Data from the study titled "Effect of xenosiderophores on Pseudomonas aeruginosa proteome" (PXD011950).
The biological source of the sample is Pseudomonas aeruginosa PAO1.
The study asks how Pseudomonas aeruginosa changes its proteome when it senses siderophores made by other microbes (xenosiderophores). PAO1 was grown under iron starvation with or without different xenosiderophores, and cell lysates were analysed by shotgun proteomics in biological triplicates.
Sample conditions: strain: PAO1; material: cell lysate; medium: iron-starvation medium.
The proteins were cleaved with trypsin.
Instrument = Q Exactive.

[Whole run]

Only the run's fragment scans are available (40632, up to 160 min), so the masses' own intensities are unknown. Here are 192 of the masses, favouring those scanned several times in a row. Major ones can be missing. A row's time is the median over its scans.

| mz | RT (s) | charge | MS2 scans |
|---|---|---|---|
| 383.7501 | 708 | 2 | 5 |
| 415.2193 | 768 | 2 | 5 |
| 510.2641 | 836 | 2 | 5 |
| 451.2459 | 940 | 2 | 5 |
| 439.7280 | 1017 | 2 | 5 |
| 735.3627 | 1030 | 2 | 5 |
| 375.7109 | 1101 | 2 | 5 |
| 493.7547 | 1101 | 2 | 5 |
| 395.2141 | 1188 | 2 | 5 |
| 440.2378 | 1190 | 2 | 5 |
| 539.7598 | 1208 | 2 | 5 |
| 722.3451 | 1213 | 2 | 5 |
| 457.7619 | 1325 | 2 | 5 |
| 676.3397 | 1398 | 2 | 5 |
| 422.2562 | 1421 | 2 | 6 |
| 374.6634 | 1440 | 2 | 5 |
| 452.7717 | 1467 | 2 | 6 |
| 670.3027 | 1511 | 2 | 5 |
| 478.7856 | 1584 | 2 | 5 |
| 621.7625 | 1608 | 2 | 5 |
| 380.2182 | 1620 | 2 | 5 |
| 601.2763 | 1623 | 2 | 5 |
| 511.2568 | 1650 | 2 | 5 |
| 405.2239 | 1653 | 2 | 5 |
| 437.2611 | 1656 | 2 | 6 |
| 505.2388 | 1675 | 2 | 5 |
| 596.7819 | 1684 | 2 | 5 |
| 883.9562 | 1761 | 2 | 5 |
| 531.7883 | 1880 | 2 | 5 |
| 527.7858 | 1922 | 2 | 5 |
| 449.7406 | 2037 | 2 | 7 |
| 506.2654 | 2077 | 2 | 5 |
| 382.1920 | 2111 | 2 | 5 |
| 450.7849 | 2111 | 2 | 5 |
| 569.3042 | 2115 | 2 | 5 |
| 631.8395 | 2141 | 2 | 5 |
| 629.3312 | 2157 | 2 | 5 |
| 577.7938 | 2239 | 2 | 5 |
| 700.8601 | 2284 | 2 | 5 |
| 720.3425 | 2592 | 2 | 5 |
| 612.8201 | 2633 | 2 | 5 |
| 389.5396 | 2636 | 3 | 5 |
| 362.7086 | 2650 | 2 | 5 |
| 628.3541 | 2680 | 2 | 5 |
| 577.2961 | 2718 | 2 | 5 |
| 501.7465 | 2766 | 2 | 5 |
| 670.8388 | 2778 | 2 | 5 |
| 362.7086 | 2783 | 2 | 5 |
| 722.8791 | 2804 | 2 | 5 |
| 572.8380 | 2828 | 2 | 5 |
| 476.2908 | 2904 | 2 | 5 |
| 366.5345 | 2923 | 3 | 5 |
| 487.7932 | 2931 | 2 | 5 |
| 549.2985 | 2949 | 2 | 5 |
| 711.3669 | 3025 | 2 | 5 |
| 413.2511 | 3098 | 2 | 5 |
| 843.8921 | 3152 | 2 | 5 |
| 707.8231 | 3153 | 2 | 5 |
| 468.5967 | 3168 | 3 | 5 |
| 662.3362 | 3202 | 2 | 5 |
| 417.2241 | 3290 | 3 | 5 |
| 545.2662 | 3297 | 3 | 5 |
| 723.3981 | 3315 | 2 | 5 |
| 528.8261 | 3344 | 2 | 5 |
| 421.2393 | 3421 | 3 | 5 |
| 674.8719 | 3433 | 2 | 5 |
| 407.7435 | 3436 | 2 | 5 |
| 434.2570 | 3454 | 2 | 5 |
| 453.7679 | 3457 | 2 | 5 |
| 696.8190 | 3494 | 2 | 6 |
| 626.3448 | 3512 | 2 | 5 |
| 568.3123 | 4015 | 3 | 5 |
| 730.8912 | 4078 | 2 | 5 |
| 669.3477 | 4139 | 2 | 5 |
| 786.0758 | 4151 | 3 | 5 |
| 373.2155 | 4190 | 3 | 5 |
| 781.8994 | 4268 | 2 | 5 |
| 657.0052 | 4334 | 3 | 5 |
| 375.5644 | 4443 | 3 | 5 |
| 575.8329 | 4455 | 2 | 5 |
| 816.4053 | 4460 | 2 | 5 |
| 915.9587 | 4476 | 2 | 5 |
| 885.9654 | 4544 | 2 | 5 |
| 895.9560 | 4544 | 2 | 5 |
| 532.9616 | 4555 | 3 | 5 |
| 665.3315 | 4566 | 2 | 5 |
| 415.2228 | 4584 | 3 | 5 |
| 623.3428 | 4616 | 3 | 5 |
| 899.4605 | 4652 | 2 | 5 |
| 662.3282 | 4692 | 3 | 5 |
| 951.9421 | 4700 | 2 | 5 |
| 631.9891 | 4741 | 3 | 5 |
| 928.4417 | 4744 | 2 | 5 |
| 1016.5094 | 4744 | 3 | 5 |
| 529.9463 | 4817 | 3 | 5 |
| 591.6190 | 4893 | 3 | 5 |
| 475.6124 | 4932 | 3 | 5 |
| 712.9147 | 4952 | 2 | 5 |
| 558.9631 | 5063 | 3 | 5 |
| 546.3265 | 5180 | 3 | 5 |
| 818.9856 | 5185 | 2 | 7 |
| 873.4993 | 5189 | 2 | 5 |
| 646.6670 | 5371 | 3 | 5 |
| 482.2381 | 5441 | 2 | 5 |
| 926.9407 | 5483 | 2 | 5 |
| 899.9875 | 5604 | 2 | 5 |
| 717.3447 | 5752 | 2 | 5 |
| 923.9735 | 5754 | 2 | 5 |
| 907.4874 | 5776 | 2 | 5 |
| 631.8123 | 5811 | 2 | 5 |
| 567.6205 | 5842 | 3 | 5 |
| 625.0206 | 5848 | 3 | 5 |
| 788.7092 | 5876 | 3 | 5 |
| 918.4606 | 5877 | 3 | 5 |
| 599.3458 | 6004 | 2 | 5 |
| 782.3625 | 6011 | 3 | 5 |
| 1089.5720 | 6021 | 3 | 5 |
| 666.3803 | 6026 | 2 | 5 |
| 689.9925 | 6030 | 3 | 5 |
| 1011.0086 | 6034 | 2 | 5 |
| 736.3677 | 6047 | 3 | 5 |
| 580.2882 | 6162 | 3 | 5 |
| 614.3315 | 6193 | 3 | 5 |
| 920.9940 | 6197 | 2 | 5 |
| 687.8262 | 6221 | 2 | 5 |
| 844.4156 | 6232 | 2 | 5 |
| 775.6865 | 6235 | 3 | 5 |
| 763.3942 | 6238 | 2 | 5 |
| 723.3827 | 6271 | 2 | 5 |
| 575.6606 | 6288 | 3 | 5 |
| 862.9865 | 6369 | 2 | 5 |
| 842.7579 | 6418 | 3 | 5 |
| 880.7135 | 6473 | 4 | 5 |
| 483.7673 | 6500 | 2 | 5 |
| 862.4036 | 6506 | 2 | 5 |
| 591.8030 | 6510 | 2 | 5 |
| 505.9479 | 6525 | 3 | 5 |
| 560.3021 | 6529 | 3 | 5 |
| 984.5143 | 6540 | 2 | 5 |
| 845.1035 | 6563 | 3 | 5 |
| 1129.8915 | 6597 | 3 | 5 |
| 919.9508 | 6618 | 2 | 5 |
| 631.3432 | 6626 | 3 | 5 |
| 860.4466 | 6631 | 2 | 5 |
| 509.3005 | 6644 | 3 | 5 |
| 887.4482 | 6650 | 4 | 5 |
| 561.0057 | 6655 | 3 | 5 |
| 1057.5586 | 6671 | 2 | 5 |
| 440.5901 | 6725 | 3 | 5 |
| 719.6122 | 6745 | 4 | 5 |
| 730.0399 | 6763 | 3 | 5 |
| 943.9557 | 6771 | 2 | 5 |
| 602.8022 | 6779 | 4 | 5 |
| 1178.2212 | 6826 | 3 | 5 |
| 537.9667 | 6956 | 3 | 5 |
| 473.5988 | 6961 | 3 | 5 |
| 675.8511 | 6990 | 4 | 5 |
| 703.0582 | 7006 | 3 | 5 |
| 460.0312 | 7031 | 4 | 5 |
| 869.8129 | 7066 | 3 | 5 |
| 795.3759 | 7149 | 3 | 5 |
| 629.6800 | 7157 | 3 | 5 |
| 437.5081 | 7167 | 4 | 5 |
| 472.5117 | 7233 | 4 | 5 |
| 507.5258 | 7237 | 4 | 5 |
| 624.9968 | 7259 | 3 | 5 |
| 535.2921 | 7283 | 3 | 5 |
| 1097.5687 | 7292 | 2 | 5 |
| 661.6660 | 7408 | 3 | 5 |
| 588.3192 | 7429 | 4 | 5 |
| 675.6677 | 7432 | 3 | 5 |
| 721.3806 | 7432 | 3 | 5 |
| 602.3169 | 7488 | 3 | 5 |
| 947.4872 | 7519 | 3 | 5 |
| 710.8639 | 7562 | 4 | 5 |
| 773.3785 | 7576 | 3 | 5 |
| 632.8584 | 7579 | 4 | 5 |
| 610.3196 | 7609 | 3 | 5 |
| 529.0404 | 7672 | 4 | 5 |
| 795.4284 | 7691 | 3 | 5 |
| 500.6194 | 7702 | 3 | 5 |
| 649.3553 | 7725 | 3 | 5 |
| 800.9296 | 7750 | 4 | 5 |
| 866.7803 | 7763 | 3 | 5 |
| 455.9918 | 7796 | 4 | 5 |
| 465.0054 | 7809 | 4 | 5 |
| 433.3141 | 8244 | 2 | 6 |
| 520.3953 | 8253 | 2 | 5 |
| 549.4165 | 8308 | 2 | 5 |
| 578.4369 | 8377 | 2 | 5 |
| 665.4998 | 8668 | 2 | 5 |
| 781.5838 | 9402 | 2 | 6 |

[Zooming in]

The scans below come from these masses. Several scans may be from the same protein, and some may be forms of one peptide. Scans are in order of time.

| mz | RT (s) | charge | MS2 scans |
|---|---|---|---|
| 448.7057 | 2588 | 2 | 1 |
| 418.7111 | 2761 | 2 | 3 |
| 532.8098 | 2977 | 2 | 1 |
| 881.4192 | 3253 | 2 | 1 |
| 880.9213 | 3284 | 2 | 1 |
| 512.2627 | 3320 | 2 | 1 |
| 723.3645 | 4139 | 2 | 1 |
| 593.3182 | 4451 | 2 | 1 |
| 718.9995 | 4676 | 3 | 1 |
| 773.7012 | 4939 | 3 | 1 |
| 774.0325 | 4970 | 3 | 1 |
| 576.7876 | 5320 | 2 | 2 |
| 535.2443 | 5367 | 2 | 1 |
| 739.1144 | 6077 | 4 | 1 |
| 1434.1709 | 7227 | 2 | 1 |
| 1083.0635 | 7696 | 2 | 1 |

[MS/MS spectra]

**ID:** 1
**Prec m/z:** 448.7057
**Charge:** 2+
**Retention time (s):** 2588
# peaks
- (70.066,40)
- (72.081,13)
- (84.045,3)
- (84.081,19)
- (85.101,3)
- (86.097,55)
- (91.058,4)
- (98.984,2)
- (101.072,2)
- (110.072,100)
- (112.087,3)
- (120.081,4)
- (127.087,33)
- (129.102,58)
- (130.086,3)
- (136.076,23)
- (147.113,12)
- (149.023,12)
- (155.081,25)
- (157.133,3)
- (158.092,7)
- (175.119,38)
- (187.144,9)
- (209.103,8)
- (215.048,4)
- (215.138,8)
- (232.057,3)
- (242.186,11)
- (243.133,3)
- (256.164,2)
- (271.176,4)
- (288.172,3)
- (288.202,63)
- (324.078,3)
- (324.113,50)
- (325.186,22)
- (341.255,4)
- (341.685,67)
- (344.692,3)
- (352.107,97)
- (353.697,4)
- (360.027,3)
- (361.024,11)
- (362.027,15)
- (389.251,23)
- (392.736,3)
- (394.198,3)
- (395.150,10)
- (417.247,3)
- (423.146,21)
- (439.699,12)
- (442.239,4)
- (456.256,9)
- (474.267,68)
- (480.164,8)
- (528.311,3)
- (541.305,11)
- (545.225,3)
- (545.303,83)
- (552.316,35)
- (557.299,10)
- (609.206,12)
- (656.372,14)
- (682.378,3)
Sequences that fit: unassigned

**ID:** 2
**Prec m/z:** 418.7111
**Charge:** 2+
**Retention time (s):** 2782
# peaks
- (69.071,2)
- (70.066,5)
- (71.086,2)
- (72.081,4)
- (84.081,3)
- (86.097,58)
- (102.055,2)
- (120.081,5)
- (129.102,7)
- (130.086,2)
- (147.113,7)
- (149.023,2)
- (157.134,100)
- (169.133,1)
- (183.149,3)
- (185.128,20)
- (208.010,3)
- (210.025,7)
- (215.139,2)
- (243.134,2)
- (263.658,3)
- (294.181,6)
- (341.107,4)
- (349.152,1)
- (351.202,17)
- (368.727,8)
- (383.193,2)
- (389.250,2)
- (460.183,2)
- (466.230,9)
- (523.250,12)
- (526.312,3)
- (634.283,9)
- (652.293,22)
Sequences that fit:
#1 LPDGSGYK, long shot
Protein: Probable 2-OH-lauroyltransferase (PA0011, Q9I7B5), if the peptide is right
Peak assignments: 70.07 [imm. P], 84.08 [imm. K-NH3], 86.10 [imm. L/I], 129.10 [y1-H2O], 130.09 [y1-NH3], 147.11 [y1], 183.15 [a2], 383.19 [b4]

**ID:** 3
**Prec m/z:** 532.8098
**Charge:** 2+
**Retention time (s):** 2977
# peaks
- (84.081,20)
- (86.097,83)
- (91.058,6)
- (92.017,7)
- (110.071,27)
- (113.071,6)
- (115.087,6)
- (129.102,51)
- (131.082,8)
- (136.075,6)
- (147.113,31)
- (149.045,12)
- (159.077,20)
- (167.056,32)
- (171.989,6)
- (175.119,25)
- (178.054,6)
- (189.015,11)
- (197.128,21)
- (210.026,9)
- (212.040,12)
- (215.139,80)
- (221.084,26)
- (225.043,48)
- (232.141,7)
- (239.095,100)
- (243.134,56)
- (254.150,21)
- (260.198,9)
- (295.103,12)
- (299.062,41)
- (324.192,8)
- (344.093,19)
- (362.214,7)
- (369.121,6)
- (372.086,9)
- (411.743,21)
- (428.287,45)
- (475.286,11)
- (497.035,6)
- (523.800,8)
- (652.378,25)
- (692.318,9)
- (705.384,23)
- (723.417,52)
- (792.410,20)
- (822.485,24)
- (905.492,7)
Sequences that fit:
#1 ELVASHPALK, near certain
Protein: Methyltransferase type 11 domain-containing protein (PA0558, Q9I5X8)
Peak assignments: 84.08 [imm. K-NH3], 86.10 [imm. L/I], 110.07 [imm. H], 129.10 [y1-H2O], 131.08 [internal-AS-CO], 147.11 [y1], 159.08 [internal-AS], 215.14 [a2], 243.13 [b2], 260.20 [y2], 324.19 [b3-H2O], 362.21 [y7^2+], 411.74 [y8^2+], 428.29 [y4], 523.80 [precursor-H2O^2+], 652.38 [y6], 723.42 [y7], 822.49 [y8]

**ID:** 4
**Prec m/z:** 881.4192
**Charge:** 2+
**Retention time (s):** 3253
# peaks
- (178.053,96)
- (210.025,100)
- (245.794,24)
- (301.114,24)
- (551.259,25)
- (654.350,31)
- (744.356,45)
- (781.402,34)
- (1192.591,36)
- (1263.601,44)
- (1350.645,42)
Sequences that fit:
#1 SSVHSAAQQGFSAEAQR via the M+1 peak, very likely
Protein: Methyltransferase type 11 domain-containing protein (PA0558, Q9I5X8)
Peak assignments: 551.26 [b6-H2O], 744.36 [y14^2+], 1192.59 [y11], 1263.60 [y12], 1350.65 [y13]

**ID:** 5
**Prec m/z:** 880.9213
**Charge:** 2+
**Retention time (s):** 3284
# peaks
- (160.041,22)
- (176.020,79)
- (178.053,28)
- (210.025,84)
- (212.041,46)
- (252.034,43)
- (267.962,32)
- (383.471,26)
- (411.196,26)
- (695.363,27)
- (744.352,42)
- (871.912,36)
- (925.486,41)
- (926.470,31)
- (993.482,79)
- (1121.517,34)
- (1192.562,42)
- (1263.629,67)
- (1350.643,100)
Sequences that fit:
#1 SSVHSAAQQGFSAEAQR, very likely
Protein: Methyltransferase type 11 domain-containing protein (PA0558, Q9I5X8)
Peak assignments: 411.20 [b4], 744.35 [y14^2+], 871.91 [precursor-H2O^2+], 993.48 [y9], 1121.52 [y10], 1192.56 [y11], 1263.63 [y12], 1350.64 [y13]

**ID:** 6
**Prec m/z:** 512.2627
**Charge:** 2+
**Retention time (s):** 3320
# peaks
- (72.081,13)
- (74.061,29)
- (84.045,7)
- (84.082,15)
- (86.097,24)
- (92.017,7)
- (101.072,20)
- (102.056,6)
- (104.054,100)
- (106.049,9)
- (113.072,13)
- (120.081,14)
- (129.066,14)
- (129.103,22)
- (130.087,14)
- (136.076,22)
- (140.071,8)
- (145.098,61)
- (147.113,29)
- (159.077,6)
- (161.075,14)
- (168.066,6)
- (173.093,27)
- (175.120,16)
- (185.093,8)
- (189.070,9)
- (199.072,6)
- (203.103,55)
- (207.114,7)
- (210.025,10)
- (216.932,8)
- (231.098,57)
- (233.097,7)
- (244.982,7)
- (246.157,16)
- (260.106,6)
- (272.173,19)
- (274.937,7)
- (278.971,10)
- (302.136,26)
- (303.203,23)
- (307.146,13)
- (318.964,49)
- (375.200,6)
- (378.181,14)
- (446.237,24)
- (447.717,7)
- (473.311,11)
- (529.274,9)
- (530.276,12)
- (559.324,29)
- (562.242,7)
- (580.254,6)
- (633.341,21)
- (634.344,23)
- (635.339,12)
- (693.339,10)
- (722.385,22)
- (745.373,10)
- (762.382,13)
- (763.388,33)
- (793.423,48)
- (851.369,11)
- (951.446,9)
Sequences that fit:
#1 TEAYLAEAR, very likely
Protein: Methyltransferase type 11 domain-containing protein (PA0558, Q9I5X8)
Peak assignments: 74.06 [a1], 84.05 [imm. E-H2O], 86.10 [imm. L/I], 102.06 [imm. E], 136.08 [imm. Y], 175.12 [y1], 203.10 [a2], 231.10 [b2], 246.16 [y2], 302.14 [b3], 375.20 [y3], 446.24 [y4], 559.32 [y5], 722.39 [y6], 793.42 [y7]
Probable co-eluting peptide: AGMEC[Carbamidomethyl]GIGVK, 2+, precursor 511.25. Ions: 129.07 [b2], 147.11 [y1], 260.11 [b3], 303.20 [y3], 473.31 [y5], 633.34 [y6], 762.38 [y7]

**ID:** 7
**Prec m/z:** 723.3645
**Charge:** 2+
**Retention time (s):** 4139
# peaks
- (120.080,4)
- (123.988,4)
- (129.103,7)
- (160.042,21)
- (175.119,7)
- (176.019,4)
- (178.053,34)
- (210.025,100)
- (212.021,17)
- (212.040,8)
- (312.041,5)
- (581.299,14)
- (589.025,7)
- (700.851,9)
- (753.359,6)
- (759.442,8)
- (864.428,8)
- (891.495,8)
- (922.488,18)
Sequences that fit:
#1 GTLTYRGDTFTGR via the M+1 peak, very likely
Protein: LPS-assembly protein LptD (lptD, Q9I5U2)
Peak assignments: 120.08 [imm. F], 175.12 [y1], 581.30 [y5], 753.36 [y7], 864.43 [b8]

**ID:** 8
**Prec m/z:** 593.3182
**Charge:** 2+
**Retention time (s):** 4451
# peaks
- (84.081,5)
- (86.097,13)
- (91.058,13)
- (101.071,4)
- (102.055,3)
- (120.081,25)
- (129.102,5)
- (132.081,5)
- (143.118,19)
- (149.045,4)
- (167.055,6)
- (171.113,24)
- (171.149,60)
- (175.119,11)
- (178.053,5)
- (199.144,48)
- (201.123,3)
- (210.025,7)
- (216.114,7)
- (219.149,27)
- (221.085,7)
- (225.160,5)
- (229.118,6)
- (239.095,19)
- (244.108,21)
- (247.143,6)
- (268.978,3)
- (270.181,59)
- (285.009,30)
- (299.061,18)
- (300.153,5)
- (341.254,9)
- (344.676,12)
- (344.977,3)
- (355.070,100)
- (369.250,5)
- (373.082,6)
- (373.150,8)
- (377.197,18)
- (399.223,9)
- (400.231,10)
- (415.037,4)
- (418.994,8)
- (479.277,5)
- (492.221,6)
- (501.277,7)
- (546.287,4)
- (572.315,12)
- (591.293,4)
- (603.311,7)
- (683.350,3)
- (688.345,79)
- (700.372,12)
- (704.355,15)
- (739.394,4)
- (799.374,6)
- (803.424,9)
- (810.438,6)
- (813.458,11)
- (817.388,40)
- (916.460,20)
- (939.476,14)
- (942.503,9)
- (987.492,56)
Sequences that fit:
#1 VVAVEPVDAMR, near certain
Protein: Methyltransferase type 11 domain-containing protein (PA0558, Q9I5X8)
Peak assignments: 102.06 [imm. E], 143.12 [internal-VA-CO], 171.11 [internal-VA], 171.15 [a2], 175.12 [y1], 199.14 [b2], 201.12 [internal-VE-CO], 229.12 [internal-VE], 270.18 [b3], 300.15 [internal-AVE], 341.25 [a4], 344.68 [y6^2+], 369.25 [b4], 377.20 [y3], 399.22 [internal-VAVE], 492.22 [y4], 591.29 [y5], 688.35 [y6], 799.37 [y7-H2O], 817.39 [y7], 916.46 [y8], 987.49 [y9]

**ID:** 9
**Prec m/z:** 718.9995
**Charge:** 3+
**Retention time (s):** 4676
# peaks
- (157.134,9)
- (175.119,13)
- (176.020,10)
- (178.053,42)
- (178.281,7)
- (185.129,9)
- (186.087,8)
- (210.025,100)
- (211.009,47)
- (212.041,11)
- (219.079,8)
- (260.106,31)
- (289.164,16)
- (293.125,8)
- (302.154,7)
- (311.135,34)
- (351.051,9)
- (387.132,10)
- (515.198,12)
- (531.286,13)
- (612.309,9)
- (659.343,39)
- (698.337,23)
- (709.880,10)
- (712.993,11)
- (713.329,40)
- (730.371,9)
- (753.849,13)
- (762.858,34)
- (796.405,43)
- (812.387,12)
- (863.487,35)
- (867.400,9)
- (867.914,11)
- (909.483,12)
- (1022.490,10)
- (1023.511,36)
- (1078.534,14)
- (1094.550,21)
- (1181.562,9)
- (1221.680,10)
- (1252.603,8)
Sequences that fit:
#1 QGSMQVEGDEANLHQLENR, near certain
Protein: LPS-assembly protein LptD (lptD, Q9I5U2)
Peak assignments: 175.12 [y1], 186.09 [b2], 219.08 [internal-SM], 260.11 [internal-MQ], 289.16 [y2], 387.13 [b4-NH3], 515.20 [b5-NH3], 531.29 [y4], 612.31 [y10^2+], 659.34 [y5], 698.34 [y12^2+], 712.99 [precursor-H2O^3+], 713.33 [precursor-NH3^3+], 753.85 [y13-H2O^2+], 762.86 [y13^2+], 796.41 [y6], 812.39 [y14^2+], 867.40 [y15-H2O^2+], 867.91 [y15-NH3^2+], 909.48 [y7], 1094.55 [y9]

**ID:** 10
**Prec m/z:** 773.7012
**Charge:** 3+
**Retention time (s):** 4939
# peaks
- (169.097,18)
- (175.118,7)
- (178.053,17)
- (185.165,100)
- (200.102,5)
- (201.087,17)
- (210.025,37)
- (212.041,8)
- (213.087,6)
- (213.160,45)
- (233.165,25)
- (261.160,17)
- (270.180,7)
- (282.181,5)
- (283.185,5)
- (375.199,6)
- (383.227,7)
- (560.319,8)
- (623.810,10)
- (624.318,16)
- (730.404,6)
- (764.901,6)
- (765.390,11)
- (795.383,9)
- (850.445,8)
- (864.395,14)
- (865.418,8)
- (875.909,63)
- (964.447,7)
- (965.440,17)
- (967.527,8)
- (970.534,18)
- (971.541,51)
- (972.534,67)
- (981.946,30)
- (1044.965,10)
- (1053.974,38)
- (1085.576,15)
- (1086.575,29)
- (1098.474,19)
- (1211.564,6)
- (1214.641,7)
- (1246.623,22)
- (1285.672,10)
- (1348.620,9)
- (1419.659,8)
Sequences that fit:
#1 VIGSPDPYAAHIDGMGGATSSTSK, very likely
Protein: 2-methylaconitate cis-trans isomerase PrpF (PA0793, Q9I5E5)
Peak assignments: 185.17 [a2], 213.09 [internal-PD], 213.16 [b2], 270.18 [b3], 795.38 [y9], 875.91 [y18^2+], 965.44 [y11-H2O], 981.95 [y20^2+], 1044.97 [y22-H2O^2+], 1053.97 [y22^2+], 1098.47 [y12], 1211.56 [y13], 1348.62 [y14], 1419.66 [y15]

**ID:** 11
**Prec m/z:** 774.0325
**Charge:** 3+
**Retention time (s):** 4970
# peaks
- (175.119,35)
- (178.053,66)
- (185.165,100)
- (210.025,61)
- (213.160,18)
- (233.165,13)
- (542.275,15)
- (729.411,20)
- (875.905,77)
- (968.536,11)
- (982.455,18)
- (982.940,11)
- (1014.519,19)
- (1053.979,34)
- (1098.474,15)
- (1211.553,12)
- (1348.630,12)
Sequences that fit:
#1 VIGSPDPYAAHIDGMGGATSSTSK via the M+1 peak, toss-up
Protein: 2-methylaconitate cis-trans isomerase PrpF (PA0793, Q9I5E5), if the peptide is right
Peak assignments: 185.17 [a2], 213.16 [b2], 875.91 [y18^2+], 1053.98 [y22^2+], 1098.47 [y12], 1211.55 [y13], 1348.63 [y14]

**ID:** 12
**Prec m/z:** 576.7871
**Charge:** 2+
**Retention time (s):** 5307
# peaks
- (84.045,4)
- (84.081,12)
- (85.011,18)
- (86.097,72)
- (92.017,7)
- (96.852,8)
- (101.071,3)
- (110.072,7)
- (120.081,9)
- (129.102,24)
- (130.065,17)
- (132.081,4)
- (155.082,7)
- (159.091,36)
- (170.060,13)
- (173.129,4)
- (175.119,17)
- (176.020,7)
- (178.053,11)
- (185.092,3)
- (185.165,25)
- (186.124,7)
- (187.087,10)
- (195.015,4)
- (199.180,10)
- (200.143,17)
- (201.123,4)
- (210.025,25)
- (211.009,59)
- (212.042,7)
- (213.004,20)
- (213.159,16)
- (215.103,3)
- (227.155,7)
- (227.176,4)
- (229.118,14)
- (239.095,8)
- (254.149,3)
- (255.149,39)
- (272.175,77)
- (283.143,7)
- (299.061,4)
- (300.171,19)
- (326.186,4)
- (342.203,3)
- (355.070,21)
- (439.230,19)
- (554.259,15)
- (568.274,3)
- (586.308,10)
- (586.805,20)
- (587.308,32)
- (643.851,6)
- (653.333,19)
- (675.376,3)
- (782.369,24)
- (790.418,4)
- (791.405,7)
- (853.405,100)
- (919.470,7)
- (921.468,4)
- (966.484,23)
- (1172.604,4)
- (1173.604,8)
Sequences that fit:
#1 WLAEVDYTR, near certain
Protein: LPS-assembly protein LptD (lptD, Q9I5U2)
Peak assignments: 84.05 [imm. E-H2O], 86.10 [imm. L/I], 159.09 [imm. W], 175.12 [y1], 201.12 [internal-EV-CO], 215.10 [internal-VD], 229.12 [internal-EV], 272.18 [a2], 300.17 [b2], 439.23 [y3], 554.26 [y4], 568.27 [precursor-NH3^2+], 782.37 [y6], 853.41 [y7], 966.48 [y8]

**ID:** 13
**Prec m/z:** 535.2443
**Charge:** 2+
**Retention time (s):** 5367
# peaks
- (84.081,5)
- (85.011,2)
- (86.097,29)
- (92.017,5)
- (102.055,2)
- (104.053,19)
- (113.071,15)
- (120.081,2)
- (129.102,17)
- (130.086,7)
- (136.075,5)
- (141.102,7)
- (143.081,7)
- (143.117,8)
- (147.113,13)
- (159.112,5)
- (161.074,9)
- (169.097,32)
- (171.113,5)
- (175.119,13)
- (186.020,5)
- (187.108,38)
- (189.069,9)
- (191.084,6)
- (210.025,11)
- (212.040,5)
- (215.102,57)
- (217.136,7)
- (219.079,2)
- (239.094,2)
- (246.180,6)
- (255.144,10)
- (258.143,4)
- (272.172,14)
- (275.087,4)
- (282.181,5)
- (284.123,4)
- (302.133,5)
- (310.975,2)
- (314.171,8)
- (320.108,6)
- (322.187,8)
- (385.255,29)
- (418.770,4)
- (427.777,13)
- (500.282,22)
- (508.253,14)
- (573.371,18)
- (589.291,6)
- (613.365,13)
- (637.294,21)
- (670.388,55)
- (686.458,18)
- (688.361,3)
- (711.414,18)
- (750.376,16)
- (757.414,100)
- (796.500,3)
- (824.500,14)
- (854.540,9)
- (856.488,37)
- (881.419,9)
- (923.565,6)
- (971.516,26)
Sequences that fit:
#1 GMMLEGEFR, near certain
Protein: LPS-assembly protein LptD (lptD, Q9I5U2)
Peak assignments: 86.10 [imm. L/I], 102.06 [imm. E], 104.05 [imm. M], 120.08 [imm. F], 161.07 [a2], 175.12 [y1], 189.07 [b2], 320.11 [b3], 322.19 [y2], 508.25 [y4], 637.29 [y5], 750.38 [y6], 881.42 [y7]
Probable co-eluting peptide: VDVSGLDLPR, 2+, precursor 535.80. Ions: 215.10 [b2], 272.17 [y2], 314.17 [b3], 385.26 [y3], 500.28 [y4], 613.37 [y5], 670.39 [y6], 856.49 [y8], 971.52 [y9]

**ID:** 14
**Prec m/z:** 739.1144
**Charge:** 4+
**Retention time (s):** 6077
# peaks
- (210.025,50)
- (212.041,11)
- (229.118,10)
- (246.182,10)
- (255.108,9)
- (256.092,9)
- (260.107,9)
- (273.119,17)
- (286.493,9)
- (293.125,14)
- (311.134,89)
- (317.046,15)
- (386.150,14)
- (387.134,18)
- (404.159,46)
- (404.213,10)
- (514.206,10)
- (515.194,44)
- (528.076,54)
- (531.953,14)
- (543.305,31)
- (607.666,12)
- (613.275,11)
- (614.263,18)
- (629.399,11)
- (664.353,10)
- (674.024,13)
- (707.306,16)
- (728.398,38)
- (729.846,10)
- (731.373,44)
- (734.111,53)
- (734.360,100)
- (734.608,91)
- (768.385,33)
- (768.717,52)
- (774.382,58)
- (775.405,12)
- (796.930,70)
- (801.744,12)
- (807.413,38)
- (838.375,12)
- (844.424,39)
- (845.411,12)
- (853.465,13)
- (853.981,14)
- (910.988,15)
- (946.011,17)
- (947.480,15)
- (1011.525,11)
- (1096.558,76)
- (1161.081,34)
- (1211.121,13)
Sequences that fit:
#1 QGSMQVEGDEANLHQLENRGELVGNVK via the M+2 peak, near certain
Protein: LPS-assembly protein LptD (lptD, Q9I5U2)
Peak assignments: 229.12 [internal-VE], 246.18 [y2], 255.11 [b3-H2O], 256.09 [b3-NH3], 260.11 [internal-MQ], 273.12 [b3], 386.15 [b4-H2O], 387.13 [b4-NH3], 404.16 [b4], 514.21 [b5-H2O], 515.19 [b5-NH3], 543.31 [y10^2+], 613.28 [b6-H2O], 614.26 [b6-NH3], 629.40 [y6], 674.02 [y18^3+], 728.40 [y13^2+], 731.37 [y20^3+], 734.11 [precursor-H2O^4+], 734.36 [precursor-NH3^4+], 734.61 [precursor-NH3^4+ iso1], 774.38 [y21^3+], 796.93 [y14^2+], 807.41 [y22^3+], 853.47 [y15^2+], 946.01 [y17^2+], 1096.56 [y20^2+], 1161.08 [y21^2+]

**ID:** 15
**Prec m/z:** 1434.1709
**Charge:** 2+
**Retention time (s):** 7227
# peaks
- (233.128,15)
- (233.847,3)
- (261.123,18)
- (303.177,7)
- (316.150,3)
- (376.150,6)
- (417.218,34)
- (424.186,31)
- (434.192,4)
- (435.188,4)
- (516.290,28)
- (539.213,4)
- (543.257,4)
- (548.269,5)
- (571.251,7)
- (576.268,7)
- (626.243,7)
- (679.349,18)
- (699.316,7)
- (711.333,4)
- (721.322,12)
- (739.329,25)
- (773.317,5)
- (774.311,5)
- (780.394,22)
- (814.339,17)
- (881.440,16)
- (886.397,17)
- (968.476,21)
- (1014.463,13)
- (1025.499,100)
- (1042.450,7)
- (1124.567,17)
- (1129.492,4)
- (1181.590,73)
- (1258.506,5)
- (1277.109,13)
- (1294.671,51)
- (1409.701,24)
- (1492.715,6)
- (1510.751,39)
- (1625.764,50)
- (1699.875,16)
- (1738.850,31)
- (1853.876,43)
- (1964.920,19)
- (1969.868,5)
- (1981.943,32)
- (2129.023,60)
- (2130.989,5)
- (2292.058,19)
Sequences that fit:
#1 ISDPYYFQDLDTDLGVGSTTYVNQR, near certain
Protein: LPS-assembly protein LptD (lptD, Q9I5U2)
Peak assignments: 233.13 [internal-PY-CO], 261.12 [internal-PY], 303.18 [y2], 316.15 [b3], 376.15 [internal-DPY], 417.22 [y3], 424.19 [internal-PYY], 516.29 [y4], 539.21 [internal-DPYY], 548.27 [a5], 571.25 [internal-PYYF], 576.27 [b5], 679.35 [y5], 699.32 [internal-PYYFQ], 711.33 [a6], 721.32 [b6-H2O], 739.33 [b6], 780.39 [y6], 814.34 [internal-PYYFQD], 881.44 [y7], 886.40 [b7], 968.48 [y8], 1014.46 [b8], 1025.50 [y9], 1124.57 [y10], 1129.49 [b9], 1181.59 [y11], 1294.67 [y12], 1409.70 [y13], 1492.72 [y14-H2O], 1510.75 [y14], 1625.76 [y15], 1738.85 [y16], 1853.88 [y17], 1964.92 [y18-NH3], 1969.87 [b18-NH3], 1981.94 [y18], 2129.02 [y19], 2292.06 [y20]

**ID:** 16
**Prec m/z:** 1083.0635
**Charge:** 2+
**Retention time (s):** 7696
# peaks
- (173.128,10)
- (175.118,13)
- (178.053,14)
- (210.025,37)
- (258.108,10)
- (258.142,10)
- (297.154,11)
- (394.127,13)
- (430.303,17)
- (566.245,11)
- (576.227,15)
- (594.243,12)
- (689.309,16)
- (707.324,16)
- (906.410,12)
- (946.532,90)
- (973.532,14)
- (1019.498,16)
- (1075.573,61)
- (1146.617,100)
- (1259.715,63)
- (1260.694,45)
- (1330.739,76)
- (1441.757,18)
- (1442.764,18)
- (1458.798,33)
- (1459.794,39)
Sequences that fit:
#1 SLDDYLQALAEGPAQYALVK, very likely
Protein: Bifunctional (P)ppGpp synthetase/guanosine-3',5'-bis(Diphosphate) 3'-pyrophosphohydrolase (PA0431, Q9I686)
Peak assignments: 173.13 [a2], 258.11 [internal-AEG], 297.15 [internal-PAQ], 394.13 [internal-DDY], 430.30 [y4], 566.25 [a5], 576.23 [b5-H2O], 594.24 [b5], 689.31 [b6-H2O], 707.32 [b6], 906.41 [b8], 946.53 [y9], 1019.50 [b9], 1075.57 [y10], 1146.62 [y11], 1259.72 [y12], 1330.74 [y13], 1441.76 [y14-NH3], 1442.76 [y14-NH3 iso1], 1458.80 [y14], 1459.79 [y14 iso1]

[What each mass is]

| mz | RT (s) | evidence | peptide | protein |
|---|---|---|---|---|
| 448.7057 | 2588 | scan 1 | unassigned | - |
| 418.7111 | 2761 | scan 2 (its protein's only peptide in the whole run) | LPDGSGYK (only a guess) | Probable 2-OH-lauroyltransferase (Q9I7B5), if the peptide is right (rests on one peptide) |
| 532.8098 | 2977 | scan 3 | ELVASHPALK | Methyltransferase type 11 domain-containing protein (Q9I5X8) |
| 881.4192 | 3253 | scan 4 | SSVHSAAQQGFSAEAQR via the M+1 peak | Methyltransferase type 11 domain-containing protein (Q9I5X8) |
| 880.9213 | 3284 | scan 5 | SSVHSAAQQGFSAEAQR | Methyltransferase type 11 domain-containing protein (Q9I5X8) |
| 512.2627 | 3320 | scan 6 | TEAYLAEAR | Methyltransferase type 11 domain-containing protein (Q9I5X8) |
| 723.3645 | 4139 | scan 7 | GTLTYRGDTFTGR via the M+1 peak | lptD |
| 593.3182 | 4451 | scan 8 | VVAVEPVDAMR | Methyltransferase type 11 domain-containing protein (Q9I5X8) |
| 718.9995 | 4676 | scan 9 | QGSMQVEGDEANLHQLENR | lptD |
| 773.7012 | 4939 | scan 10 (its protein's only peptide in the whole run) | VIGSPDPYAAHIDGMGGATSSTSK | 2-methylaconitate cis-trans isomerase PrpF (Q9I5E5) (rests on one peptide) |
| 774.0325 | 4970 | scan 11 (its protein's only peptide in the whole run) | VIGSPDPYAAHIDGMGGATSSTSK via the M+1 peak (uncertain) | 2-methylaconitate cis-trans isomerase PrpF (Q9I5E5), if the peptide is right (rests on one peptide) |
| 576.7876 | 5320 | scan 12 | WLAEVDYTR | lptD |
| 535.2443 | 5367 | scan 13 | GMMLEGEFR | lptD |
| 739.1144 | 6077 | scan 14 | QGSMQVEGDEANLHQLENRGELVGNVK via the M+2 peak | lptD |
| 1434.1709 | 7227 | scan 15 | ISDPYYFQDLDTDLGVGSTTYVNQR | lptD |
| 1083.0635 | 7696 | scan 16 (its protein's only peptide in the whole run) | SLDDYLQALAEGPAQYALVK | Bifunctional (P)ppGpp synthetase/guanosine-3',5'-bis(Diphosphate) 3'-pyrophosphohydrolase (Q9I686) (rests on one peptide) |

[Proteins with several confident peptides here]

- Scans 3, 4, 5, 6 and 8: 4 peptides of Methyltransferase type 11 domain-containing protein (PA0558, Q9I5X8). These scans cover residues 2-18, 67-77, 227-236 and 247-255 of its 255 residues.
- Scans 7, 9, 12, 13, 14 and 15: 6 peptides of LPS-assembly protein LptD (lptD, Q9I5U2). These scans cover residues 183-209, 365-373 and 420-466 of its 924 residues.